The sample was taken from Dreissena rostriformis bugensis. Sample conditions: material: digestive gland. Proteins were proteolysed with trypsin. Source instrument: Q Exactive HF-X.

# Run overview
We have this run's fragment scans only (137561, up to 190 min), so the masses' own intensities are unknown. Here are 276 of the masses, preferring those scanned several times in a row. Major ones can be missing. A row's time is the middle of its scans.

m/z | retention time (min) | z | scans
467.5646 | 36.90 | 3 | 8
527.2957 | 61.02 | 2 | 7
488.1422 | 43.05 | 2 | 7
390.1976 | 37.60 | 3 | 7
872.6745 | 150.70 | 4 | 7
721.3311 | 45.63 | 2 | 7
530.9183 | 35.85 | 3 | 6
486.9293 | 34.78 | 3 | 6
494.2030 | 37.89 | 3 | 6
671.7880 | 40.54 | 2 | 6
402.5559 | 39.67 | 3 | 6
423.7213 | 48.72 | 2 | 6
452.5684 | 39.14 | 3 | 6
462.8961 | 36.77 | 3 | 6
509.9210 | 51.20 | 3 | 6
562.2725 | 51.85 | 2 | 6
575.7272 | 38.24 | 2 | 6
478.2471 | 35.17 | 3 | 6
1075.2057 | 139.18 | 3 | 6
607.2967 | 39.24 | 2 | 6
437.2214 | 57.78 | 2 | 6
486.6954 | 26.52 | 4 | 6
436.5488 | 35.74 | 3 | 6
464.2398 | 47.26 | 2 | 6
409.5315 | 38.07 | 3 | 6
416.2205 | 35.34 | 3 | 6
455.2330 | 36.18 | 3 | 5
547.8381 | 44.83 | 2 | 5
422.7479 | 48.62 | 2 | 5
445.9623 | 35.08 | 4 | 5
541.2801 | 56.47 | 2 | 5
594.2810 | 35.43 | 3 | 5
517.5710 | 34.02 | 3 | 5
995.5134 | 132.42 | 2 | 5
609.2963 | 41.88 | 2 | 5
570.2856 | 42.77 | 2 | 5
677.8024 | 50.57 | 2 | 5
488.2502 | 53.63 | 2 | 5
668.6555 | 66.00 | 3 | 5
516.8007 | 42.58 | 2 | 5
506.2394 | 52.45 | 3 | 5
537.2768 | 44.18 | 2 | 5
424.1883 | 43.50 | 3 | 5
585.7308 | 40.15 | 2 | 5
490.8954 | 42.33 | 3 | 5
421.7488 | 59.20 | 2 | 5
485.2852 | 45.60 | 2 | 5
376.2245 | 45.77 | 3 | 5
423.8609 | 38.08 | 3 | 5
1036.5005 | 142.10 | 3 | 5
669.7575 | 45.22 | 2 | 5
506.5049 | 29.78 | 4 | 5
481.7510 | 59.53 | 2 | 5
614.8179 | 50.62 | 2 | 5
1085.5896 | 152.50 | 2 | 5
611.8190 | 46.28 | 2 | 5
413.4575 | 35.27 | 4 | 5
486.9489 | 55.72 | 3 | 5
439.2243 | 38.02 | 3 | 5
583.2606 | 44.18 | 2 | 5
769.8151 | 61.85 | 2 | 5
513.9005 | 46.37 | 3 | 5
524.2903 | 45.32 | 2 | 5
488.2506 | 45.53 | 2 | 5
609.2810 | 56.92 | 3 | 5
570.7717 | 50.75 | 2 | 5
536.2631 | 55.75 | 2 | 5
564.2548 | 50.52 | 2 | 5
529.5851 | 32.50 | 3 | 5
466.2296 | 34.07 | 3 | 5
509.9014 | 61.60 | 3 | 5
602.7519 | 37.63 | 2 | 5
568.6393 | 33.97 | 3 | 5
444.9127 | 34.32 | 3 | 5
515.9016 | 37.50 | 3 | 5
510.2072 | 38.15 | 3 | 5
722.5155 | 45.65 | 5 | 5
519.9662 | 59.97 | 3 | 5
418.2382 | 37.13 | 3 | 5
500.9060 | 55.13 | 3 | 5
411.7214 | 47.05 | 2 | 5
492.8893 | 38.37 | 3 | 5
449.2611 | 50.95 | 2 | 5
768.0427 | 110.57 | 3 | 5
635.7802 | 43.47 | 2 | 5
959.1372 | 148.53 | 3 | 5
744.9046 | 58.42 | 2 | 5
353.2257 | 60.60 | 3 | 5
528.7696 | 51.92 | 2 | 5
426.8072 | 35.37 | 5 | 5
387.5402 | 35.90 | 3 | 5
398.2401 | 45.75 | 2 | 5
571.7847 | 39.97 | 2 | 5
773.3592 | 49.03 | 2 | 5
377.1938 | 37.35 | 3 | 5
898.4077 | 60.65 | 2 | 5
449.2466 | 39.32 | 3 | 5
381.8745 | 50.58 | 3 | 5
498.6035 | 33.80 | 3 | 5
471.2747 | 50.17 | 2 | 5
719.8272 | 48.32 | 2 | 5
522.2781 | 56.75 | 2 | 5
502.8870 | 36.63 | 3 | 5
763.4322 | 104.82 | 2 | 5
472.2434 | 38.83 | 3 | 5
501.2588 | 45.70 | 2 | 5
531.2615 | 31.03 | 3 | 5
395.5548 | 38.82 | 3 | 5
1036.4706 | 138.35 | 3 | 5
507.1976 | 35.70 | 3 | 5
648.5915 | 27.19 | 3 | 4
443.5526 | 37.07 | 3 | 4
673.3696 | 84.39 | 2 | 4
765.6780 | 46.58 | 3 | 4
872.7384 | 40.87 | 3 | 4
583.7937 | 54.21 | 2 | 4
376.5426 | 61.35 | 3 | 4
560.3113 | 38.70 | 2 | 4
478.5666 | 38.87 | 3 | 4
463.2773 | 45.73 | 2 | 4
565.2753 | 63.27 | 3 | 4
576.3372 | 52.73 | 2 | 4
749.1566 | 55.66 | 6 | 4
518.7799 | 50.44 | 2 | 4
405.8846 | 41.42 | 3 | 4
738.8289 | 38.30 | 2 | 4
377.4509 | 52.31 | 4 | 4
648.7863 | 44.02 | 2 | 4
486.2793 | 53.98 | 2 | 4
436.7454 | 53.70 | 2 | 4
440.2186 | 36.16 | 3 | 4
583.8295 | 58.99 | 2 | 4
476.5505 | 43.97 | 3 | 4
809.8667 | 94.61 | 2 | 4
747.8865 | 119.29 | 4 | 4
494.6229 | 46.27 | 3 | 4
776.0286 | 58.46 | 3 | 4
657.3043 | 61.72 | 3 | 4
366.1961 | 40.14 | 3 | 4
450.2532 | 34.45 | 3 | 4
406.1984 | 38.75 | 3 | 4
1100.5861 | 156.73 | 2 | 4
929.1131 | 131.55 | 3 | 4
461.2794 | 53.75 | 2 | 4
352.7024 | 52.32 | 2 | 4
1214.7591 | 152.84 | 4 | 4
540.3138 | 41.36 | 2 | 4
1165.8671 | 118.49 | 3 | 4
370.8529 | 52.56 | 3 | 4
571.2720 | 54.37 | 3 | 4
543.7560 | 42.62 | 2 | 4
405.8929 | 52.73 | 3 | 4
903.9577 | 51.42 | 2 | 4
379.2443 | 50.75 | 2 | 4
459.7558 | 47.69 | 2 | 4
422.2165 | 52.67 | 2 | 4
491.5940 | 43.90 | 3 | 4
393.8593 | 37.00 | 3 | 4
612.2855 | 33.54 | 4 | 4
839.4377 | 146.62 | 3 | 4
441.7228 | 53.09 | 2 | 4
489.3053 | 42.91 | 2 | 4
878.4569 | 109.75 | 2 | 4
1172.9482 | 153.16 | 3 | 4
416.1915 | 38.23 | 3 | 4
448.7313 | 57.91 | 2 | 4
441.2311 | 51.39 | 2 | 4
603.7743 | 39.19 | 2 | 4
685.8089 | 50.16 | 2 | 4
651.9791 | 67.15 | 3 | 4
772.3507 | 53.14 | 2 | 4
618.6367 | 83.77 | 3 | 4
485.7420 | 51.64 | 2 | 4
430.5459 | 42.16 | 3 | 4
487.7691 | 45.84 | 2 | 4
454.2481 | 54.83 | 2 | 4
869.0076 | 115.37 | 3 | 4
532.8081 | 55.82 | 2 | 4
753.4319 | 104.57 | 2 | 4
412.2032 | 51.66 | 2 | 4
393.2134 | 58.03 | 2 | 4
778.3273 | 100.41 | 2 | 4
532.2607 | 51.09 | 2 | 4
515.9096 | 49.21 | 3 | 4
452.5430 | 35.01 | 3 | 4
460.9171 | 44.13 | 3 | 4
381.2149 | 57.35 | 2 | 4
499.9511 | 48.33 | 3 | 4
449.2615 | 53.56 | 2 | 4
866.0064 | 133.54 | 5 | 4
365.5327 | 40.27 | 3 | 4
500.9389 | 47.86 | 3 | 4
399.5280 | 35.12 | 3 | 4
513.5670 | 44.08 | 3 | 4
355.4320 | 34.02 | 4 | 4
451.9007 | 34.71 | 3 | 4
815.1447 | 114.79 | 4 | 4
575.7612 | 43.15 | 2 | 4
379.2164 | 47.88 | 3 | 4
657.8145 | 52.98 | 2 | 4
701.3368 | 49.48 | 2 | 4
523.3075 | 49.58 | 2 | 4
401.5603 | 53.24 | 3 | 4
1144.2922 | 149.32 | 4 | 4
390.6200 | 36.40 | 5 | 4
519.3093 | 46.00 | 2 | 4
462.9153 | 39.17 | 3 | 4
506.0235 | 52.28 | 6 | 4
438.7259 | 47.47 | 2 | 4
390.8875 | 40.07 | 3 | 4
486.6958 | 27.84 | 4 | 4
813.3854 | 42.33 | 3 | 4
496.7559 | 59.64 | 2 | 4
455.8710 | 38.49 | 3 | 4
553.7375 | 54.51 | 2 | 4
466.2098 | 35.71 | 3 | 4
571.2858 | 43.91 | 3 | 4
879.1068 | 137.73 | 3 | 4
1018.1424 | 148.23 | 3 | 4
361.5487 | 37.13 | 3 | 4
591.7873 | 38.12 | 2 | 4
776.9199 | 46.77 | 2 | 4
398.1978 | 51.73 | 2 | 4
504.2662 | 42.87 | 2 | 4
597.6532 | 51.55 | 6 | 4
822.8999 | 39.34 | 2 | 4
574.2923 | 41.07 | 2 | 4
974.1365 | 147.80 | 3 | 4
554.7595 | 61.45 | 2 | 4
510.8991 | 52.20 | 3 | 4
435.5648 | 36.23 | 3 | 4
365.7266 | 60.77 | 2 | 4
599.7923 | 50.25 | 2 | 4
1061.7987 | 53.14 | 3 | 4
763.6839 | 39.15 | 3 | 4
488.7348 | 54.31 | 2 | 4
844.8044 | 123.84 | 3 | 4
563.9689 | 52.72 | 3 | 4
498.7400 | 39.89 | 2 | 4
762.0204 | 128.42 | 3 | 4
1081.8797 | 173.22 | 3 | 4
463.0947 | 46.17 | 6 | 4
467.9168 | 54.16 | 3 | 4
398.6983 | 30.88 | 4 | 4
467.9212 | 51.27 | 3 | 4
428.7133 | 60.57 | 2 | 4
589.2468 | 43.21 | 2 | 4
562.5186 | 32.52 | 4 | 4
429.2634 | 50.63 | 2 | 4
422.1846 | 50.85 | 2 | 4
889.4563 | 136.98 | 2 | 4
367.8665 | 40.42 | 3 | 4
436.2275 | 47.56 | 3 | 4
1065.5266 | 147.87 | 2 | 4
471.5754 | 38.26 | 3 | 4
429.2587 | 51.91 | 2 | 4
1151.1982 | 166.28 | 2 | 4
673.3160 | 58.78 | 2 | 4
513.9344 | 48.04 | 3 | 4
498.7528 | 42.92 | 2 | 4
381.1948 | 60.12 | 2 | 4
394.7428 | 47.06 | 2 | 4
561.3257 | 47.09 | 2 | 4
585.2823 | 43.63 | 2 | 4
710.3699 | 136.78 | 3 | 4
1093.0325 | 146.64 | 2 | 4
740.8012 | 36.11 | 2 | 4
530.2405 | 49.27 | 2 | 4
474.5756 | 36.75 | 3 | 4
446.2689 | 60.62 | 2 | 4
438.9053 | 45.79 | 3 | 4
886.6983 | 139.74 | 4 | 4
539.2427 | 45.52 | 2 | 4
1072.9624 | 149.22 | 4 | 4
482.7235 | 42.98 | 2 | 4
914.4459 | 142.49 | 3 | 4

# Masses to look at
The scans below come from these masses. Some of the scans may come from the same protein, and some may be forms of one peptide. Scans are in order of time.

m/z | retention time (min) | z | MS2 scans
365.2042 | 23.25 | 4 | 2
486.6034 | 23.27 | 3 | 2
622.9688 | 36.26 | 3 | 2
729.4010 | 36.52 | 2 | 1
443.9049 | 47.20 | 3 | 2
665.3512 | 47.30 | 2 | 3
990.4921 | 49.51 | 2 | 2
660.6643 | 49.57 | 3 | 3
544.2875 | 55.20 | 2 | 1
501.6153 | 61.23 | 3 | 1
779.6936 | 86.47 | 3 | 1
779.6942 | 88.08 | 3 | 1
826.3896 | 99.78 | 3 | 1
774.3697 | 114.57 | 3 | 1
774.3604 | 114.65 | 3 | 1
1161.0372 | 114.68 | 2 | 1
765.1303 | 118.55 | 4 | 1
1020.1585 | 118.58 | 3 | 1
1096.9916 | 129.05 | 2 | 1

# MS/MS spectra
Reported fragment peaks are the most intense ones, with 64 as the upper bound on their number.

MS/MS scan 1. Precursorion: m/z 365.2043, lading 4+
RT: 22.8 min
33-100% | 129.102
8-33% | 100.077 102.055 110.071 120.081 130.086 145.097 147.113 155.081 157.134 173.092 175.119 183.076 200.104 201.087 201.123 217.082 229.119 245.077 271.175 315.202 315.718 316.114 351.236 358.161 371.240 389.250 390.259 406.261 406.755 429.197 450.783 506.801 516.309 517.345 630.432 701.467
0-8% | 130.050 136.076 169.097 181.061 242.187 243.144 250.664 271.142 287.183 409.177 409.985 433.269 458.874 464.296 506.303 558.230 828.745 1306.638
Possible sequences:
1. LDEAEAQALKGGKK - 99%
Fragment matches: 147.11: y1 | 389.25: y4 | 517.35: y5 | 630.43: y6 | 315.72: y6^2 | 701.47: y7 | 351.24: y7^2 | 450.78: y9^2 | 229.12: b2 | 358.16: b3 | 429.20: b4 | 129.10: y1-H2O | 130.09: y1-NH3 | 315.20: y3-NH3 | 371.24: y4-H2O | 250.66: y5-NH3^2 | 406.76: y8-NH3^2 | 506.30: y10-H2O^2 | 201.12: a2 | 173.09: EA-CO internal | 183.08: EA-H2O internal | 200.10: AQ internal | 201.09: EA internal | 217.08: DE-CO internal | 242.19: LK internal | 243.14: KGG internal | 245.08: DE internal | 271.14: AQA internal | 316.11: DEA internal | 102.06: imm. E | 506.80: y10-H2O^2+i

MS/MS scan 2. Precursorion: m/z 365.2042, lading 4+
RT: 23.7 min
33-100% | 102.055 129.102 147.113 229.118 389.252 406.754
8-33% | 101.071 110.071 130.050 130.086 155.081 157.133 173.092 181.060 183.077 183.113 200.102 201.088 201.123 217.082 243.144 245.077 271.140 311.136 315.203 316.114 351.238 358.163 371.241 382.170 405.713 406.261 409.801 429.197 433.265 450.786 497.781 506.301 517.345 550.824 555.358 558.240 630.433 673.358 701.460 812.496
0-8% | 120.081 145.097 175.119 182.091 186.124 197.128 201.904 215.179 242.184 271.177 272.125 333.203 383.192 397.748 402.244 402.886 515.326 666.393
Same precursor as scan 1. Recurring here: that scan's b4, y1, y4, y5, y6, y7, y7^2 and y9^2.
Possible sequences:
1. LDEAEAQALKGGKK - 99%
Fragment matches: 147.11: y1 | 389.25: y4 | 517.35: y5 | 630.43: y6 | 701.46: y7 | 351.24: y7^2 | 450.79: y9^2 | 550.82: y11^2 | 229.12: b2 | 358.16: b3 | 429.20: b4 | 558.24: b5 | 129.10: y1-H2O | 130.09: y1-NH3 | 315.20: y3-NH3 | 371.24: y4-H2O | 812.50: y8-NH3 | 406.75: y8-NH3^2 | 506.30: y10-H2O^2 | 201.12: a2 | 243.14: KGG internal | 271.14: AQA internal | 272.13: AEA internal | 316.11: DEA internal | 101.07: imm. Q | 102.06: imm. E

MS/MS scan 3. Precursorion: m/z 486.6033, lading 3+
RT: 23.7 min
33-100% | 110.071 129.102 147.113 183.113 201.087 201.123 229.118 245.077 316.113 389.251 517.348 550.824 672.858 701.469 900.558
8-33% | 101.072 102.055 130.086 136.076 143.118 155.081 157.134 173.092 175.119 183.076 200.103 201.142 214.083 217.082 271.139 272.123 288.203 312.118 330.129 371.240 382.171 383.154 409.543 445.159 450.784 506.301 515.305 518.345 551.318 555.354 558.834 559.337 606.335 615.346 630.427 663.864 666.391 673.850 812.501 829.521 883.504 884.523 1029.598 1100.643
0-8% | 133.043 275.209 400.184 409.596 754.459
The same neutral mass as scan 1, at another charge. Recurring here: scan 1's b2, y1, y4, y5, y6, y7 and y9^2.
Possible sequences:
1. LDEAEAQALKGGKK - 99%
Fragment matches: 147.11: y1 | 275.21: y2 | 389.25: y4 | 517.35: y5 | 630.43: y6 | 701.47: y7 | 829.52: y8 | 900.56: y9 | 450.78: y9^2 | 1029.60: y10 | 515.31: y10^2 | 1100.64: y11 | 550.82: y11^2 | 615.35: y12^2 | 672.86: y13^2 | 229.12: b2 | 129.10: y1-H2O | 130.09: y1-NH3 | 371.24: y4-H2O | 812.50: y8-NH3 | 506.30: y10-H2O^2 | 606.34: y12-H2O^2 | 663.86: y13-H2O^2 | 201.12: a2 | 173.09: EA-CO internal | 183.08: EA-H2O internal | 200.10: AQ internal | 201.09: EA internal | 217.08: DE-CO internal | 245.08: DE internal | 271.14: AQA internal | 272.12: AEA internal | 312.12: EAE-H2O internal | 316.11: DEA internal | 330.13: EAE internal | 400.18: AEAQ internal | 445.16: DEAE internal | 101.07: imm. Q | 102.06: imm. E

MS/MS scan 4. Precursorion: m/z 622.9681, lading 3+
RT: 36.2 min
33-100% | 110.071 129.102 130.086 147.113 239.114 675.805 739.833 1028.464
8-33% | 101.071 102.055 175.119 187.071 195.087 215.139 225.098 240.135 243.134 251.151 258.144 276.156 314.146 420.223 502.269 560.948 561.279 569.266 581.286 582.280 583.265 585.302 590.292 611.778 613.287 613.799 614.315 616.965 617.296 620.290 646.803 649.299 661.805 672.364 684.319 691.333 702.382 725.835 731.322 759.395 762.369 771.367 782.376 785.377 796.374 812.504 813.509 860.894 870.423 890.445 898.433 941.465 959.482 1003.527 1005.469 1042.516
Possible sequences:
1. ADELRAEQDHGQQIEK - 99%
Fragment matches: 147.11: y1 | 276.16: y2 | 702.38: y6 | 420.22: y7^2 | 560.95: y14^3 | 898.43: y15^2 | 187.07: b2 | 585.30: b5 | 785.38: b7 | 1028.46: b9 | 583.27: b10^2 | 611.78: b11^2 | 675.81: b12^2 | 739.83: b13^2 | 796.37: b14^2 | 860.89: b15^2 | 129.10: y1-H2O | 130.09: y1-NH3 | 258.14: y2-H2O | 731.32: b13-NH3^2 | 616.97: prec-H2O^3 | 617.30: prec-NH3^3 | 195.09: HG internal | 215.14: EL-CO internal | 243.13: EL internal | 314.15: GQQ internal | 101.07: imm. Q | 102.06: imm. E | 110.07: imm. H | 561.28: y14^3+i

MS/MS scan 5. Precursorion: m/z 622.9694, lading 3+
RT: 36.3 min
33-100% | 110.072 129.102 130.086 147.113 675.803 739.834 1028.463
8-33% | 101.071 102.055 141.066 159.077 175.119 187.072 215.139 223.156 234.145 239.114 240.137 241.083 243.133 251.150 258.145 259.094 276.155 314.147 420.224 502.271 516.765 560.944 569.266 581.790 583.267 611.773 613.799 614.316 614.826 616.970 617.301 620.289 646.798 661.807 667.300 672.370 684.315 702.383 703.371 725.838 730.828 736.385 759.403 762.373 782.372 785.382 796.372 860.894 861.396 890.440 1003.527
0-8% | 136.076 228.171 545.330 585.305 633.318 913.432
The same precursor as scan 4 and at about the same time. Shared peaks include that scan's b12^2, b13^2, b14^2, b15^2, y1, y2, y6 and y7^2.
Possible sequences:
1. ADELRAEQDHGQQIEK - 99%
Fragment matches: 147.11: y1 | 276.16: y2 | 702.38: y6 | 420.22: y7^2 | 187.07: b2 | 585.31: b5 | 785.38: b7 | 913.43: b8 | 1028.46: b9 | 583.27: b10^2 | 611.77: b11^2 | 675.80: b12^2 | 739.83: b13^2 | 796.37: b14^2 | 860.89: b15^2 | 129.10: y1-H2O | 130.09: y1-NH3 | 258.15: y2-H2O | 667.30: b12-NH3^2 | 730.83: b13-H2O^2 | 159.08: a2 | 616.97: prec-H2O^3 | 617.30: prec-NH3^3 | 215.14: EL-CO internal | 243.13: EL internal | 314.15: GQQ internal | 101.07: imm. Q | 102.06: imm. E | 110.07: imm. H | 861.40: b15^2+i

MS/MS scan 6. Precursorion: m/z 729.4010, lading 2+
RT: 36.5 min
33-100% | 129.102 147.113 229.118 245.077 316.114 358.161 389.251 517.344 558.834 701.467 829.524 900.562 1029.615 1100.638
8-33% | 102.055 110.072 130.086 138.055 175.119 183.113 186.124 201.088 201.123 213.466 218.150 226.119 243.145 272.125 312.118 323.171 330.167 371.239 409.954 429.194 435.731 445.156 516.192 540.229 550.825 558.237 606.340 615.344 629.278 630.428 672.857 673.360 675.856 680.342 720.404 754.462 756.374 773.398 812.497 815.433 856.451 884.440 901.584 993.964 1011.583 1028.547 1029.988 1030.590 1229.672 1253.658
The same neutral mass as scan 2, in a different charge state, but 13 min later. Shared peaks include that scan's b4, b5, y1, y4, y5, y6, y7 and y11^2.
Possible sequences:
1. LDEAEAQALKGGKK - 99%
Fragment matches: 147.11: y1 | 389.25: y4 | 517.34: y5 | 630.43: y6 | 701.47: y7 | 829.52: y8 | 900.56: y9 | 1029.62: y10 | 1100.64: y11 | 550.83: y11^2 | 1229.67: y12 | 615.34: y12^2 | 672.86: y13^2 | 229.12: b2 | 358.16: b3 | 429.19: b4 | 558.24: b5 | 629.28: b6 | 129.10: y1-H2O | 130.09: y1-NH3 | 371.24: y4-H2O | 812.50: y8-NH3 | 1011.58: y10-H2O | 606.34: y12-H2O^2 | 540.23: b5-H2O | 201.12: a2 | 330.17: a3 | 720.40: prec-H2O^2 | 186.12: KG internal | 201.09: EA internal | 243.15: KGG internal | 245.08: DE internal | 272.13: AEA internal | 316.11: DEA internal | 445.16: DEAE internal | 102.06: imm. E | 673.36: y13^2+i

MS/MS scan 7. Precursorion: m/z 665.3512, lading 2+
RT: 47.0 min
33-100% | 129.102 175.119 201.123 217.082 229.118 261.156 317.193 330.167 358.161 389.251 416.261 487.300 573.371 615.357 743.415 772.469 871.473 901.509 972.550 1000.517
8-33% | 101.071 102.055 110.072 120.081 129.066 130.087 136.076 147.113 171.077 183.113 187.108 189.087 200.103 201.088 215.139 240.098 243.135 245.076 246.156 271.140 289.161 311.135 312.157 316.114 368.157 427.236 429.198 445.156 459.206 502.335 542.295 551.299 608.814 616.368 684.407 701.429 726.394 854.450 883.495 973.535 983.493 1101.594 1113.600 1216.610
Compared with scan 6, this peptide measures about 128.10 Da lighter. Recurring here: that scan's b2, b3, b4 and y1. Moved by the same mass: that scan's y4 to 261.16 (y3 here), y5 to 389.25 (y4 here), y6 to 502.34 (y5 here), y7 to 573.37 (y6 here), y8 to 701.43 (y7 here).
Possible sequences:
1. LDEAEAQALKGGK - 99%
Fragment matches: 147.11: y1 | 261.16: y3 | 389.25: y4 | 502.34: y5 | 573.37: y6 | 701.43: y7 | 772.47: y8 | 901.51: y9 | 972.55: y10 | 1101.59: y11 | 551.30: y11^2 | 1216.61: y12 | 608.81: y12^2 | 229.12: b2 | 358.16: b3 | 429.20: b4 | 129.10: y1-H2O | 130.09: y1-NH3 | 187.11: y2-NH3 | 684.41: y7-NH3 | 883.50: y9-H2O | 542.30: y11-H2O^2 | 201.12: a2 | 330.17: a3 | 271.14: AQA internal | 316.11: DEA internal | 445.16: DEAE internal | 101.07: imm. Q | 102.06: imm. E
Likely interfering peptide: TDLEQQQAVAAR (2+), giving 175.12: y1 | 217.08: b2 | 246.16: y2 | 317.19: y3 | 416.26: y4 | 459.21: b4 | 487.30: y5 | 615.36: y6 | 743.42: y7 | 871.47: y8 | 1000.52: y9 | 1113.60: y10

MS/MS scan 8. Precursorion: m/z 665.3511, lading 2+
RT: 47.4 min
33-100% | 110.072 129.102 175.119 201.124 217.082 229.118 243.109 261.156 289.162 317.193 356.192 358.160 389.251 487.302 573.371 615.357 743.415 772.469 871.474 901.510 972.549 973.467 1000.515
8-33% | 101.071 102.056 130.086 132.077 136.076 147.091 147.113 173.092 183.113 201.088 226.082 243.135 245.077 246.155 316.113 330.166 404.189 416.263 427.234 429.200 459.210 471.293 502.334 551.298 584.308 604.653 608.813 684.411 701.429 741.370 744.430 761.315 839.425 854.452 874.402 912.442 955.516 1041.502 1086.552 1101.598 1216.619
Same precursor as scan 7 and at about the same time. Shared peaks include scan 7's y7, y8, y9, y10, y11, y11^2, y12 and y12^2.
Possible sequences:
1. LDEAEAQALKGGK - 99%
Fragment matches: 147.11: y1 | 261.16: y3 | 389.25: y4 | 502.33: y5 | 573.37: y6 | 701.43: y7 | 772.47: y8 | 901.51: y9 | 972.55: y10 | 1101.60: y11 | 551.30: y11^2 | 1216.62: y12 | 608.81: y12^2 | 229.12: b2 | 358.16: b3 | 429.20: b4 | 129.10: y1-H2O | 130.09: y1-NH3 | 684.41: y7-NH3 | 955.52: y10-NH3 | 201.12: a2 | 330.17: a3 | 316.11: DEA internal | 101.07: imm. Q | 102.06: imm. E
Likely interfering peptide: TDLEQQQAVAAR (2+), giving 175.12: y1 | 217.08: b2 | 246.16: y2 | 317.19: y3 | 416.26: y4 | 459.21: b4 | 487.30: y5 | 615.36: y6 | 743.42: y7 | 871.47: y8 | 1000.52: y9

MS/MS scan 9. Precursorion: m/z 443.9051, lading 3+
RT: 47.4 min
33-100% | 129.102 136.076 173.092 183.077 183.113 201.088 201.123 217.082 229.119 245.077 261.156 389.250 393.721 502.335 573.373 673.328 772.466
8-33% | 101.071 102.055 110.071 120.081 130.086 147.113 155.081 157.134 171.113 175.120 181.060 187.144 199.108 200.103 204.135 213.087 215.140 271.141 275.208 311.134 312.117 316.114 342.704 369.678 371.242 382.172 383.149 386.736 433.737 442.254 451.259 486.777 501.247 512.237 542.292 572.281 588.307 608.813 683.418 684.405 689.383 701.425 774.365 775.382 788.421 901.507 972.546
The same neutral mass as scan 7, at another charge and at about the same time. Recurring here: that scan's y4, y5, y6, y7, y8, y9, y10 and y12^2.
Possible sequences:
1. LDEAEAQALKGGK - 99%
Fragment matches: 147.11: y1 | 204.14: y2 | 261.16: y3 | 389.25: y4 | 502.34: y5 | 573.37: y6 | 701.43: y7 | 772.47: y8 | 386.74: y8^2 | 901.51: y9 | 451.26: y9^2 | 972.55: y10 | 486.78: y10^2 | 608.81: y12^2 | 229.12: b2 | 129.10: y1-H2O | 130.09: y1-NH3 | 371.24: y4-H2O | 684.41: y7-NH3 | 342.70: y7-NH3^2 | 442.25: y9-H2O^2 | 542.29: y11-H2O^2 | 201.12: a2 | 271.14: AQA internal | 316.11: DEA internal | 101.07: imm. Q | 102.06: imm. E

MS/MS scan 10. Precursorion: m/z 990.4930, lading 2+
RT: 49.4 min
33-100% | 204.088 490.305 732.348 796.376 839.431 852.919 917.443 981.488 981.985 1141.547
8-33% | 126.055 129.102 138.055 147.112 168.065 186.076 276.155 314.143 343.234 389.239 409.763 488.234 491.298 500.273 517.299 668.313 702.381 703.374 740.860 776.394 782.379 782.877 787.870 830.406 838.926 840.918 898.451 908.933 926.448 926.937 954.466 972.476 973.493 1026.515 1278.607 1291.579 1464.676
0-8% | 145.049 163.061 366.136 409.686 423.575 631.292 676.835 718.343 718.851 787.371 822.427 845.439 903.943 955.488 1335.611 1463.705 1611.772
Compared with scan 5, this peptide measures about 113.09 Da heavier. Recurring here: that scan's y1, y2 and y6. Shifted by that mass, divided by the ion's charge: that scan's b7 to 898.45 (b8 here), b8 to 1026.52 (b9 here), b9 to 1141.55 (b10 here), b11^2 to 668.31 (b12^2 here), b12^2 to 732.35 (b13^2 here).
Possible sequences:
1. LADELRAEQDHGQQIEK - 99%
Fragment matches: 147.11: y1 | 276.16: y2 | 389.24: y3 | 517.30: y4 | 702.38: y6 | 839.43: y7 | 954.47: y8 | 776.39: y13^2 | 840.92: y14^2 | 898.45: b8 | 1026.52: b9 | 1141.55: b10 | 1278.61: b11 | 1335.61: b12 | 668.31: b12^2 | 1463.71: b13 | 732.35: b13^2 | 796.38: b14^2 | 852.92: b15^2 | 917.44: b16^2 | 129.10: y1-H2O | 500.27: y4-NH3 | 631.29: b11-NH3^2 | 787.37: b14-H2O^2 | 787.87: b14-NH3^2 | 908.93: b16-NH3^2 | 981.49: prec-H2O^2 | 981.99: prec-NH3^2 | 314.14: GQQ internal

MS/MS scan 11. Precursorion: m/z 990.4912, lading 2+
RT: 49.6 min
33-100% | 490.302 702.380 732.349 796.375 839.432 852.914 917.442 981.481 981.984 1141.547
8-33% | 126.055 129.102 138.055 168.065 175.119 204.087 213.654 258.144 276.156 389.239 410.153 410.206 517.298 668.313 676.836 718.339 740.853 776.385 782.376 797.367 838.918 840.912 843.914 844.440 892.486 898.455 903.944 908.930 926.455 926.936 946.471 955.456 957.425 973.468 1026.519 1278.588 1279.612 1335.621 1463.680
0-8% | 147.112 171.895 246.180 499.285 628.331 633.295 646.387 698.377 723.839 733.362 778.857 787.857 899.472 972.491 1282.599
Same precursor as scan 10 and at about the same time. The peaks in common include that scan's y1, y2, y3, y4, y6, y7, y13^2 and y14^2.
Possible sequences:
1. LADELRAEQDHGQQIEK - 99%
Fragment matches: 147.11: y1 | 276.16: y2 | 389.24: y3 | 517.30: y4 | 702.38: y6 | 839.43: y7 | 1282.60: y11 | 776.39: y13^2 | 840.91: y14^2 | 698.38: b6 | 898.46: b8 | 1026.52: b9 | 1141.55: b10 | 1278.59: b11 | 1335.62: b12 | 668.31: b12^2 | 1463.68: b13 | 732.35: b13^2 | 796.38: b14^2 | 852.91: b15^2 | 917.44: b16^2 | 129.10: y1-H2O | 258.14: y2-H2O | 499.29: y4-H2O | 628.33: y5-NH3 | 633.30: y11-NH3^2 | 723.84: b13-NH3^2 | 787.86: b14-NH3^2 | 843.91: b15-H2O^2 | 908.93: b16-NH3^2 | 981.48: prec-H2O^2 | 981.98: prec-NH3^2

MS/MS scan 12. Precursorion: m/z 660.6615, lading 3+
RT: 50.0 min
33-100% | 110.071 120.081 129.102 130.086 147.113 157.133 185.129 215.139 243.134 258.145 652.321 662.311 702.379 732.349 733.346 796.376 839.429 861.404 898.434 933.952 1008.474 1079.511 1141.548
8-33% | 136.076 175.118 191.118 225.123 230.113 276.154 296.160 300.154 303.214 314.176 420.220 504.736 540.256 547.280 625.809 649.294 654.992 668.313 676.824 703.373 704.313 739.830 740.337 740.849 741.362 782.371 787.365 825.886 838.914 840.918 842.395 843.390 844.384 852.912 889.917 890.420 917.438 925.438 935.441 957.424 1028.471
Same neutral mass as scan 11, at another charge and at about the same time. The peaks in common include that scan's b14^2, b15^2, b16^2, y1, y2, y6, y7 and y14^2.
Possible sequences:
1. LADELRAEQDHGQQIEK - 99%
Fragment matches: 147.11: y1 | 276.15: y2 | 702.38: y6 | 839.43: y7 | 420.22: y7^2 | 840.92: y14^2 | 898.43: y15^2 | 933.95: y16^2 | 185.13: b2 | 300.15: b3 | 1141.55: b10 | 668.31: b12^2 | 732.35: b13^2 | 796.38: b14^2 | 852.91: b15^2 | 917.44: b16^2 | 129.10: y1-H2O | 130.09: y1-NH3 | 258.15: y2-H2O | 314.18: y5-H2O^2 | 889.92: y15-NH3^2 | 925.44: y16-NH3^2 | 787.37: b14-H2O^2 | 157.13: a2 | 654.99: prec-NH3^3 | 215.14: EL-CO internal | 225.12: EL-H2O internal | 243.13: EL internal | 110.07: imm. H | 890.42: y15-NH3^2+i

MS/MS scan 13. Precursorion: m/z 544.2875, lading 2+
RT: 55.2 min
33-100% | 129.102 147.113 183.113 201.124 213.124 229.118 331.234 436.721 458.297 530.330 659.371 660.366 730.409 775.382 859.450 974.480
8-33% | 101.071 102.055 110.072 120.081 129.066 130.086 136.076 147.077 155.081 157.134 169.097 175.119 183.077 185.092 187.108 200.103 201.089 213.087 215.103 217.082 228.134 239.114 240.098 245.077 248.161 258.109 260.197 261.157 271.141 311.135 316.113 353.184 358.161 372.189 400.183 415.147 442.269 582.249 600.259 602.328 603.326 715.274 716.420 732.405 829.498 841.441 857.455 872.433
Compared with scan 8, the neutral mass is about 242.13 Da lighter. Shared peaks include that scan's b2, b3 and y1. Moved by the same mass: scan 8's y8 to 530.33 (y5 here), y9 to 659.37 (y6 here), y10 to 730.41 (y7 here), y12 to 974.48 (y9 here).
Possible sequences:
1. LDEAEAQALK - 99%
Fragment matches: 147.11: y1 | 260.20: y2 | 331.23: y3 | 530.33: y5 | 659.37: y6 | 730.41: y7 | 859.45: y8 | 974.48: y9 | 229.12: b2 | 358.16: b3 | 129.10: y1-H2O | 130.09: y1-NH3 | 442.27: y4-NH3 | 841.44: y8-H2O | 201.12: a2 | 271.14: AQA internal | 316.11: DEA internal | 400.18: AEAQ internal | 101.07: imm. Q | 102.06: imm. E

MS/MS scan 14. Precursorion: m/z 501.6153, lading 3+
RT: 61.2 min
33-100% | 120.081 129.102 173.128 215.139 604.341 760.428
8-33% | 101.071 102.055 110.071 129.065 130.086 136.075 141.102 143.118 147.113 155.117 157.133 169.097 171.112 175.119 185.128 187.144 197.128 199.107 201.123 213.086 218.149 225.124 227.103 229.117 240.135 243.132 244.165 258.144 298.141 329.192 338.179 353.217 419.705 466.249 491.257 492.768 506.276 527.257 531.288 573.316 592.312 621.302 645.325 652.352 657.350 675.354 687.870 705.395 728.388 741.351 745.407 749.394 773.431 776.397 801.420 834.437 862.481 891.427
Possible sequences:
1. KALEAQIKDMTVR - 90%
Fragment matches: 175.12: y1 | 506.28: y4 | 621.30: y5 | 749.39: y6 | 862.48: y7 | 531.29: y9^2 | 652.35: y11^2 | 687.87: y12^2 | 101.07: imm. Q | 102.06: imm. E
Likely interfering peptide: APEIMLNSK (2+), giving 147.11: y1 | 169.10: b2 | 298.14: b3 | 592.31: y5 | 705.40: y6 | 834.44: y7

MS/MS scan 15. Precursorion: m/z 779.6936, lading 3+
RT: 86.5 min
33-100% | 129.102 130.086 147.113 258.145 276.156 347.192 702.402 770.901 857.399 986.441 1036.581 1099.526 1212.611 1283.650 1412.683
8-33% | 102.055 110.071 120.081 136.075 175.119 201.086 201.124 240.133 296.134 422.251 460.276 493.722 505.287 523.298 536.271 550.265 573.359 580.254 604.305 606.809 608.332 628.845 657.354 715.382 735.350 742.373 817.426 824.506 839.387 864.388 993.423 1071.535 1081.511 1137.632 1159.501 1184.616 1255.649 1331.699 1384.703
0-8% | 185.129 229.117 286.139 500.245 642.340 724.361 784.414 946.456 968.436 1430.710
Possible sequences:
1. KLEGDIGAM[+15.9949]QGDLEEMSNEVR - 90%
Fragment matches: 175.12: y1 | 604.31: y5 | 735.35: y6 | 864.39: y7 | 993.42: y8 | 784.41: b8 | 500.25: y4-NH3 | 1099.53: b11-NH3 | 550.27: b11-NH3^2 | 102.06: imm. E
Likely interfering peptide: EVDRLEDELLAEK (2+), giving 147.11: y1 | 229.12: b2 | 276.16: y2 | 347.19: y3 | 460.28: y4 | 573.36: y5 | 702.40: y6 | 742.37: b6 | 817.43: y7 | 857.40: b7 | 986.44: b8 | 1212.61: b10 | 1283.65: b11 | 1412.68: b12

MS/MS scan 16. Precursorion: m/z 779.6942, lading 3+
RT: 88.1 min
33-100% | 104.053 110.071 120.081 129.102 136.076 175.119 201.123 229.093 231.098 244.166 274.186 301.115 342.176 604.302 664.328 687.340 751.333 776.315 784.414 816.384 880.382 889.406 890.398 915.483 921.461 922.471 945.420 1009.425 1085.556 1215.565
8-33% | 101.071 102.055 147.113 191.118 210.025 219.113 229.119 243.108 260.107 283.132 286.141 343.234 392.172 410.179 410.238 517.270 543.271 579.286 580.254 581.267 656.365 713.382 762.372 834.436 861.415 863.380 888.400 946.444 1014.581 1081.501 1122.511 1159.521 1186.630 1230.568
Same precursor as scan 15, but 2 min later. A modification may sit on another residue here, which would move the fragments between the two sites. Recurring here: that scan's b8, y1 and y5.
Possible sequences:
1. KLEGDIGAMQGDLEEM[+15.9949]SNEVR - 99%
Fragment matches: 175.12: y1 | 274.19: y2 | 517.27: y4 | 604.30: y5 | 751.33: y6 | 880.38: y7 | 1009.43: y8 | 1122.51: y9 | 543.27: b5 | 656.37: b6 | 713.38: b7 | 784.41: b8 | 1215.57: b12 | 687.34: y6-CH4SO | 816.38: y7-CH4SO | 945.42: y8-CH4SO | 889.41: y16-NH3^2 | 410.24: b4-H2O | 343.23: a3 | 260.11: GAM internal | 286.14: GDI internal | 301.12: QGD internal | 101.07: imm. Q | 102.06: imm. E | 104.05: imm. M

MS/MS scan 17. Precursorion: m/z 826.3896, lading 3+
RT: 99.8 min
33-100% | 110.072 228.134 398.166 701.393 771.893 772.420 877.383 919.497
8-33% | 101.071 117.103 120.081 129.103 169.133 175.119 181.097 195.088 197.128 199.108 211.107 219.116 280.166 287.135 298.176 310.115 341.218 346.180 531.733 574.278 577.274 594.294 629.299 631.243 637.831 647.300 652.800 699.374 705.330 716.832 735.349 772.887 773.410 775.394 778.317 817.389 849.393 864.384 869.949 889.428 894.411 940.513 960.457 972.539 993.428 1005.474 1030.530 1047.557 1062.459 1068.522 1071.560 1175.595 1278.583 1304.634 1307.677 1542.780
Against scan 15, this peptide measures about 140.09 Da heavier. Shared peaks include scan 15's y1, y6, y7 and y8.
Possible sequences:
1. RKLEGDIGAMQGDLEEMSNEVR - 90%
Fragment matches: 175.12: y1 | 735.35: y6 | 864.38: y7 | 993.43: y8 | 1278.58: y11 | 699.37: b6 | 940.51: b9 | 1071.56: b10 | 101.07: imm. Q

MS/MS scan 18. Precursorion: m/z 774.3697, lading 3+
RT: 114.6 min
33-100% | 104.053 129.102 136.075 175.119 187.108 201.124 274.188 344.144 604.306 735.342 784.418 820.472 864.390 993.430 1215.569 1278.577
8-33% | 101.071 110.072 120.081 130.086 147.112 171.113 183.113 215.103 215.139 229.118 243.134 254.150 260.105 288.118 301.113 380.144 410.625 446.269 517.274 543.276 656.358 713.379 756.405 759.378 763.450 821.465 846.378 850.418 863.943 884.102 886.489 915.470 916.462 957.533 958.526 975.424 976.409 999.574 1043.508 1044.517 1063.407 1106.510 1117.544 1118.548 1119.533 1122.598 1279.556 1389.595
Against scan 15, the neutral mass is about 15.97 Da lighter. Recurring here: that scan's b8, y1, y5, y6, y7 and y8.
Possible sequences:
1. KLEGDIGAMQGDLEEMSNEVR - 90%
Fragment matches: 175.12: y1 | 274.19: y2 | 517.27: y4 | 604.31: y5 | 735.34: y6 | 864.39: y7 | 993.43: y8 | 1106.51: y9 | 1278.58: y11 | 543.28: b5 | 656.36: b6 | 713.38: b7 | 784.42: b8 | 915.47: b9 | 1043.51: b10 | 1215.57: b12 | 846.38: y7-H2O | 975.42: y8-H2O | 976.41: y8-NH3 | 1389.60: y12-NH3 | 171.11: IG internal | 215.14: LE-CO internal | 243.13: LE internal | 260.11: MQ internal | 301.11: QGD internal | 101.07: imm. Q | 104.05: imm. M | 1044.52: b10+i
Likely interfering peptide: LDDVTYDVSKNDPLGNNLC[+57.0215]HGGFIGLTR (4+), giving 229.12: b2 | 344.14: b3 | 446.27: y4 | 763.45: y7 | 820.47: y8

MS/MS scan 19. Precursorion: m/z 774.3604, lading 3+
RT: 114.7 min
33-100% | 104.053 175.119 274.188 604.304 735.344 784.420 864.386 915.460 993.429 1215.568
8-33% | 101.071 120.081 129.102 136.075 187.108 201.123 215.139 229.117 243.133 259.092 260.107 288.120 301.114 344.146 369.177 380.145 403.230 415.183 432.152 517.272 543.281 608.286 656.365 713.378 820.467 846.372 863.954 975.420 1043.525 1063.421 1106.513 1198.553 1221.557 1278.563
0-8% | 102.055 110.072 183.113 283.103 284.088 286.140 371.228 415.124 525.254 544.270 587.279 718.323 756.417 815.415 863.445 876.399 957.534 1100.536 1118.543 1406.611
Same precursor as scan 18 and at about the same time. Recurring here: scan 18's y2, y4, y5, y6, y7, y8, y9 and y11.
Possible sequences:
1. KLEGDIGAMQGDLEEMSNEVR - 99%
Fragment matches: 175.12: y1 | 274.19: y2 | 403.23: y3 | 517.27: y4 | 604.30: y5 | 735.34: y6 | 864.39: y7 | 993.43: y8 | 1106.51: y9 | 1278.56: y11 | 1406.61: y12 | 371.23: b3 | 543.28: b5 | 656.37: b6 | 713.38: b7 | 784.42: b8 | 915.46: b9 | 1043.53: b10 | 1100.54: b11 | 1215.57: b12 | 608.29: b12^2 | 587.28: y5-NH3 | 718.32: y6-NH3 | 846.37: y7-H2O | 975.42: y8-H2O | 201.12: DI-CO internal | 215.14: LE-CO internal | 229.12: DI internal | 243.13: LE internal | 259.09: EE internal | 260.11: MQ internal | 286.14: GDI internal | 301.11: QGD internal | 415.18: LEGD internal | 432.15: MQGD internal | 101.07: imm. Q | 102.06: imm. E | 104.05: imm. M

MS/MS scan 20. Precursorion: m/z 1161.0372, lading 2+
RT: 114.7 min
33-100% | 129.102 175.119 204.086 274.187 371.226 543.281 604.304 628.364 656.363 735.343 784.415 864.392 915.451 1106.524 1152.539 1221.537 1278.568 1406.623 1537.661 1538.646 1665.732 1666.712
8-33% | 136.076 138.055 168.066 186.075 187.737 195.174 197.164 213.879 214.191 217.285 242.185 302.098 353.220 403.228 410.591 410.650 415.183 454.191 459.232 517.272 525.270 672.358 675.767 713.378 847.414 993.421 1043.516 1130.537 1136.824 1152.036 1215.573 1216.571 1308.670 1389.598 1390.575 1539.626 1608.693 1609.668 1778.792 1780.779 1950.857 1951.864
Same neutral mass as scan 19, at another charge and at about the same time. The peaks in common include that scan's y4, y5, y6, y7, y8, y9, y11 and y12.
Possible sequences:
1. KLEGDIGAMQGDLEEMSNEVR - 99%
Fragment matches: 175.12: y1 | 274.19: y2 | 403.23: y3 | 517.27: y4 | 604.30: y5 | 735.34: y6 | 864.39: y7 | 993.42: y8 | 1106.52: y9 | 1221.54: y10 | 1278.57: y11 | 1406.62: y12 | 1537.66: y13 | 1608.69: y14 | 1665.73: y15 | 1778.79: y16 | 1950.86: y18 | 242.19: b2 | 371.23: b3 | 543.28: b5 | 656.36: b6 | 713.38: b7 | 784.42: b8 | 915.45: b9 | 1043.52: b10 | 1215.57: b12 | 1389.60: y12-NH3 | 353.22: b3-H2O | 525.27: b5-H2O | 214.19: a2 | 628.36: a6 | 1152.04: prec-H2O^2 | 1152.54: prec-NH3^2 | 302.10: EGD internal | 415.18: LEGD internal | 1216.57: b12+i | 1951.86: y18+i

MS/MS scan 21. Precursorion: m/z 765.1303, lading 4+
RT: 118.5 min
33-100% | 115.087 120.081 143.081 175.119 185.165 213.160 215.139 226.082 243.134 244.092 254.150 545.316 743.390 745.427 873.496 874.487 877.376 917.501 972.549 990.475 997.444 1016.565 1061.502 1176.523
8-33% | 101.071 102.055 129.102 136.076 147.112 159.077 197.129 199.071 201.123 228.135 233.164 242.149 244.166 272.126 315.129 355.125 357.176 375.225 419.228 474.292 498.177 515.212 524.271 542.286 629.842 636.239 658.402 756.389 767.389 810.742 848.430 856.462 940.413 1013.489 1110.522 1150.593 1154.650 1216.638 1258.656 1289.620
Possible sequences:
1. AAENELMDANDRLNELSAQVQSLGGQKR - 90%
Fragment matches: 175.12: y1 | 545.32: y5 | 658.40: y6 | 745.43: y7 | 873.50: y8 | 972.55: y9 | 629.84: y12^2 | 810.74: y22^3 | 848.43: y23^3 | 143.08: b2 | 272.13: b3 | 515.21: b5 | 856.46: y8-NH3 | 1154.65: y11-NH3 | 498.18: b5-NH3 | 115.09: a2 | 228.14: LGG internal | 315.13: AEN internal | 357.18: NEL internal | 101.07: imm. Q | 102.06: imm. E

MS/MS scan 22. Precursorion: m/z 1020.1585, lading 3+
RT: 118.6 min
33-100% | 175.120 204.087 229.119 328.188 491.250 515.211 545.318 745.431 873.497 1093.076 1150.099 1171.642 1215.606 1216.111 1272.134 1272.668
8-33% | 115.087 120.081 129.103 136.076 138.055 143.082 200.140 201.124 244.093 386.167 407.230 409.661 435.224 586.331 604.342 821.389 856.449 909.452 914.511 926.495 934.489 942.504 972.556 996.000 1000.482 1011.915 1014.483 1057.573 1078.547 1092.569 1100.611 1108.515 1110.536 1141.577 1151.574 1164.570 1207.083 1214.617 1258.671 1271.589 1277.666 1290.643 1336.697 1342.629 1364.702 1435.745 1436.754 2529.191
Possible sequences:
1. AAENELMDANDRLNELSAQVQSLGGQKR as its M+1 isotope - 35%
2. anything else - 65%
Fragment matches: 175.12: y1 | 545.32: y5 | 745.43: y7 | 873.50: y8 | 972.56: y9 | 1100.61: y10 | 1171.64: y11 | 586.33: y11^2 | 1258.67: y12 | 1092.57: y20^2 | 1150.10: y21^2 | 1215.61: y22^2 | 1272.13: y23^2 | 1336.70: y24^2 | 143.08: b2 | 386.17: b4 | 515.21: b5 | 856.45: y8-NH3 | 1141.58: y21-NH3^2 | 1207.08: y22-NH3^2 | 115.09: a2 | 1093.08: y20^2+i | 1216.11: y22^2+i

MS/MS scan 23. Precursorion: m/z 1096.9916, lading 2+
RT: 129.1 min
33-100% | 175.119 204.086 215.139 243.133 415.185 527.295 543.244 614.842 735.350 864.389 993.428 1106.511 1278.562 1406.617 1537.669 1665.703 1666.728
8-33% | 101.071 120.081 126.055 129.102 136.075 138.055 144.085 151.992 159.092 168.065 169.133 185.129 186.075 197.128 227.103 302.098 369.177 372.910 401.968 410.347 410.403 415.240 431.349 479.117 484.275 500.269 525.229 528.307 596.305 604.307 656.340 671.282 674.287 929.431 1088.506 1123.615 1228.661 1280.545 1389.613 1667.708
Relative to scan 19, the neutral mass is about 128.09 Da lighter. Shared peaks include that scan's y1, y5, y6, y7, y8, y9, y11 and y12. Shifted by that mass: scan 19's b3 to 243.13 (b2 here), b5 to 415.19 (b4 here).
Possible sequences:
1. LEGDIGAMQGDLEEMSNEVR - 99%
Fragment matches: 175.12: y1 | 604.31: y5 | 735.35: y6 | 864.39: y7 | 993.43: y8 | 1106.51: y9 | 1278.56: y11 | 1406.62: y12 | 1537.67: y13 | 1665.70: y15 | 243.13: b2 | 415.19: b4 | 1088.51: y9-H2O | 1389.61: y12-NH3 | 215.14: a2 | 302.10: EGD internal | 101.07: imm. Q

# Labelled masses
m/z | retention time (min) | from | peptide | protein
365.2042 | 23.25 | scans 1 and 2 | LDEAEAQALKGGKK | Myosin tail domain-containing protein (A0A9D4MAI0)
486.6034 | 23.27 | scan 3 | LDEAEAQALKGGKK | Myosin tail domain-containing protein (A0A9D4MAI0)
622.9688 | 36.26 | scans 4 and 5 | ADELRAEQDHGQQIEK | Myosin tail domain-containing protein (A0A9D4MAI0)
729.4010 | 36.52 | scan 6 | LDEAEAQALKGGKK | Myosin tail domain-containing protein (A0A9D4MAI0)
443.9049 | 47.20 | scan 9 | LDEAEAQALKGGK | Myosin tail domain-containing protein (A0A9D4MAI0)
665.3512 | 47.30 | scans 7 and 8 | LDEAEAQALKGGK | Myosin tail domain-containing protein (A0A9D4MAI0)
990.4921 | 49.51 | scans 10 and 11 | LADELRAEQDHGQQIEK | Myosin tail domain-containing protein (A0A9D4MAI0)
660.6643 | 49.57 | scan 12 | LADELRAEQDHGQQIEK | Myosin tail domain-containing protein (A0A9D4MAI0)
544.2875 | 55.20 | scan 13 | LDEAEAQALK | Myosin tail domain-containing protein (A0A9D4MAI0)
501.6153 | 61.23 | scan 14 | KALEAQIKDMTVR | Myosin tail domain-containing protein (A0A9D4MAI0)
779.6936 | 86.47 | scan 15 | KLEGDIGAM[+15.9949]QGDLEEMSNEVR | Myosin tail domain-containing protein (A0A9D4MAI0)
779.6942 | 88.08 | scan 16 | KLEGDIGAMQGDLEEM[+15.9949]SNEVR | Myosin tail domain-containing protein (A0A9D4MAI0)
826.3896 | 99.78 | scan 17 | RKLEGDIGAMQGDLEEMSNEVR | Myosin tail domain-containing protein (A0A9D4MAI0)
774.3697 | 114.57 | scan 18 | KLEGDIGAMQGDLEEMSNEVR | Myosin tail domain-containing protein (A0A9D4MAI0)
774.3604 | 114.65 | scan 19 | KLEGDIGAMQGDLEEMSNEVR | Myosin tail domain-containing protein (A0A9D4MAI0)
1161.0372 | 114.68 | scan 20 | KLEGDIGAMQGDLEEMSNEVR | Myosin tail domain-containing protein (A0A9D4MAI0)
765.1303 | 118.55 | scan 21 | AAENELMDANDRLNELSAQVQSLGGQKR | Myosin tail domain-containing protein (A0A9D4MAI0)
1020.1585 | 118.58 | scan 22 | AAENELMDANDRLNELSAQVQSLGGQKR as its M+1 isotope (only a guess) | Myosin tail domain-containing protein (A0A9D4MAI0), if the peptide is right
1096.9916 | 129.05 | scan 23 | LEGDIGAMQGDLEEMSNEVR | Myosin tail domain-containing protein (A0A9D4MAI0)

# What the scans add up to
- Scans 1, 2, 3, 4, 5, 6, 7, 8, 9, 10, 11, 12, 13, 14, 15, 16, 17, 18, 19, 20, 21 and 23: 10 peptides of Myosin tail domain-containing protein (DPMN_036197, A0A9D4MAI0, Dreissena polymorpha). These scans cover residues 905-953, 969-985 and 988-1014 of its 1180 residues. Scan 22 may belong here too.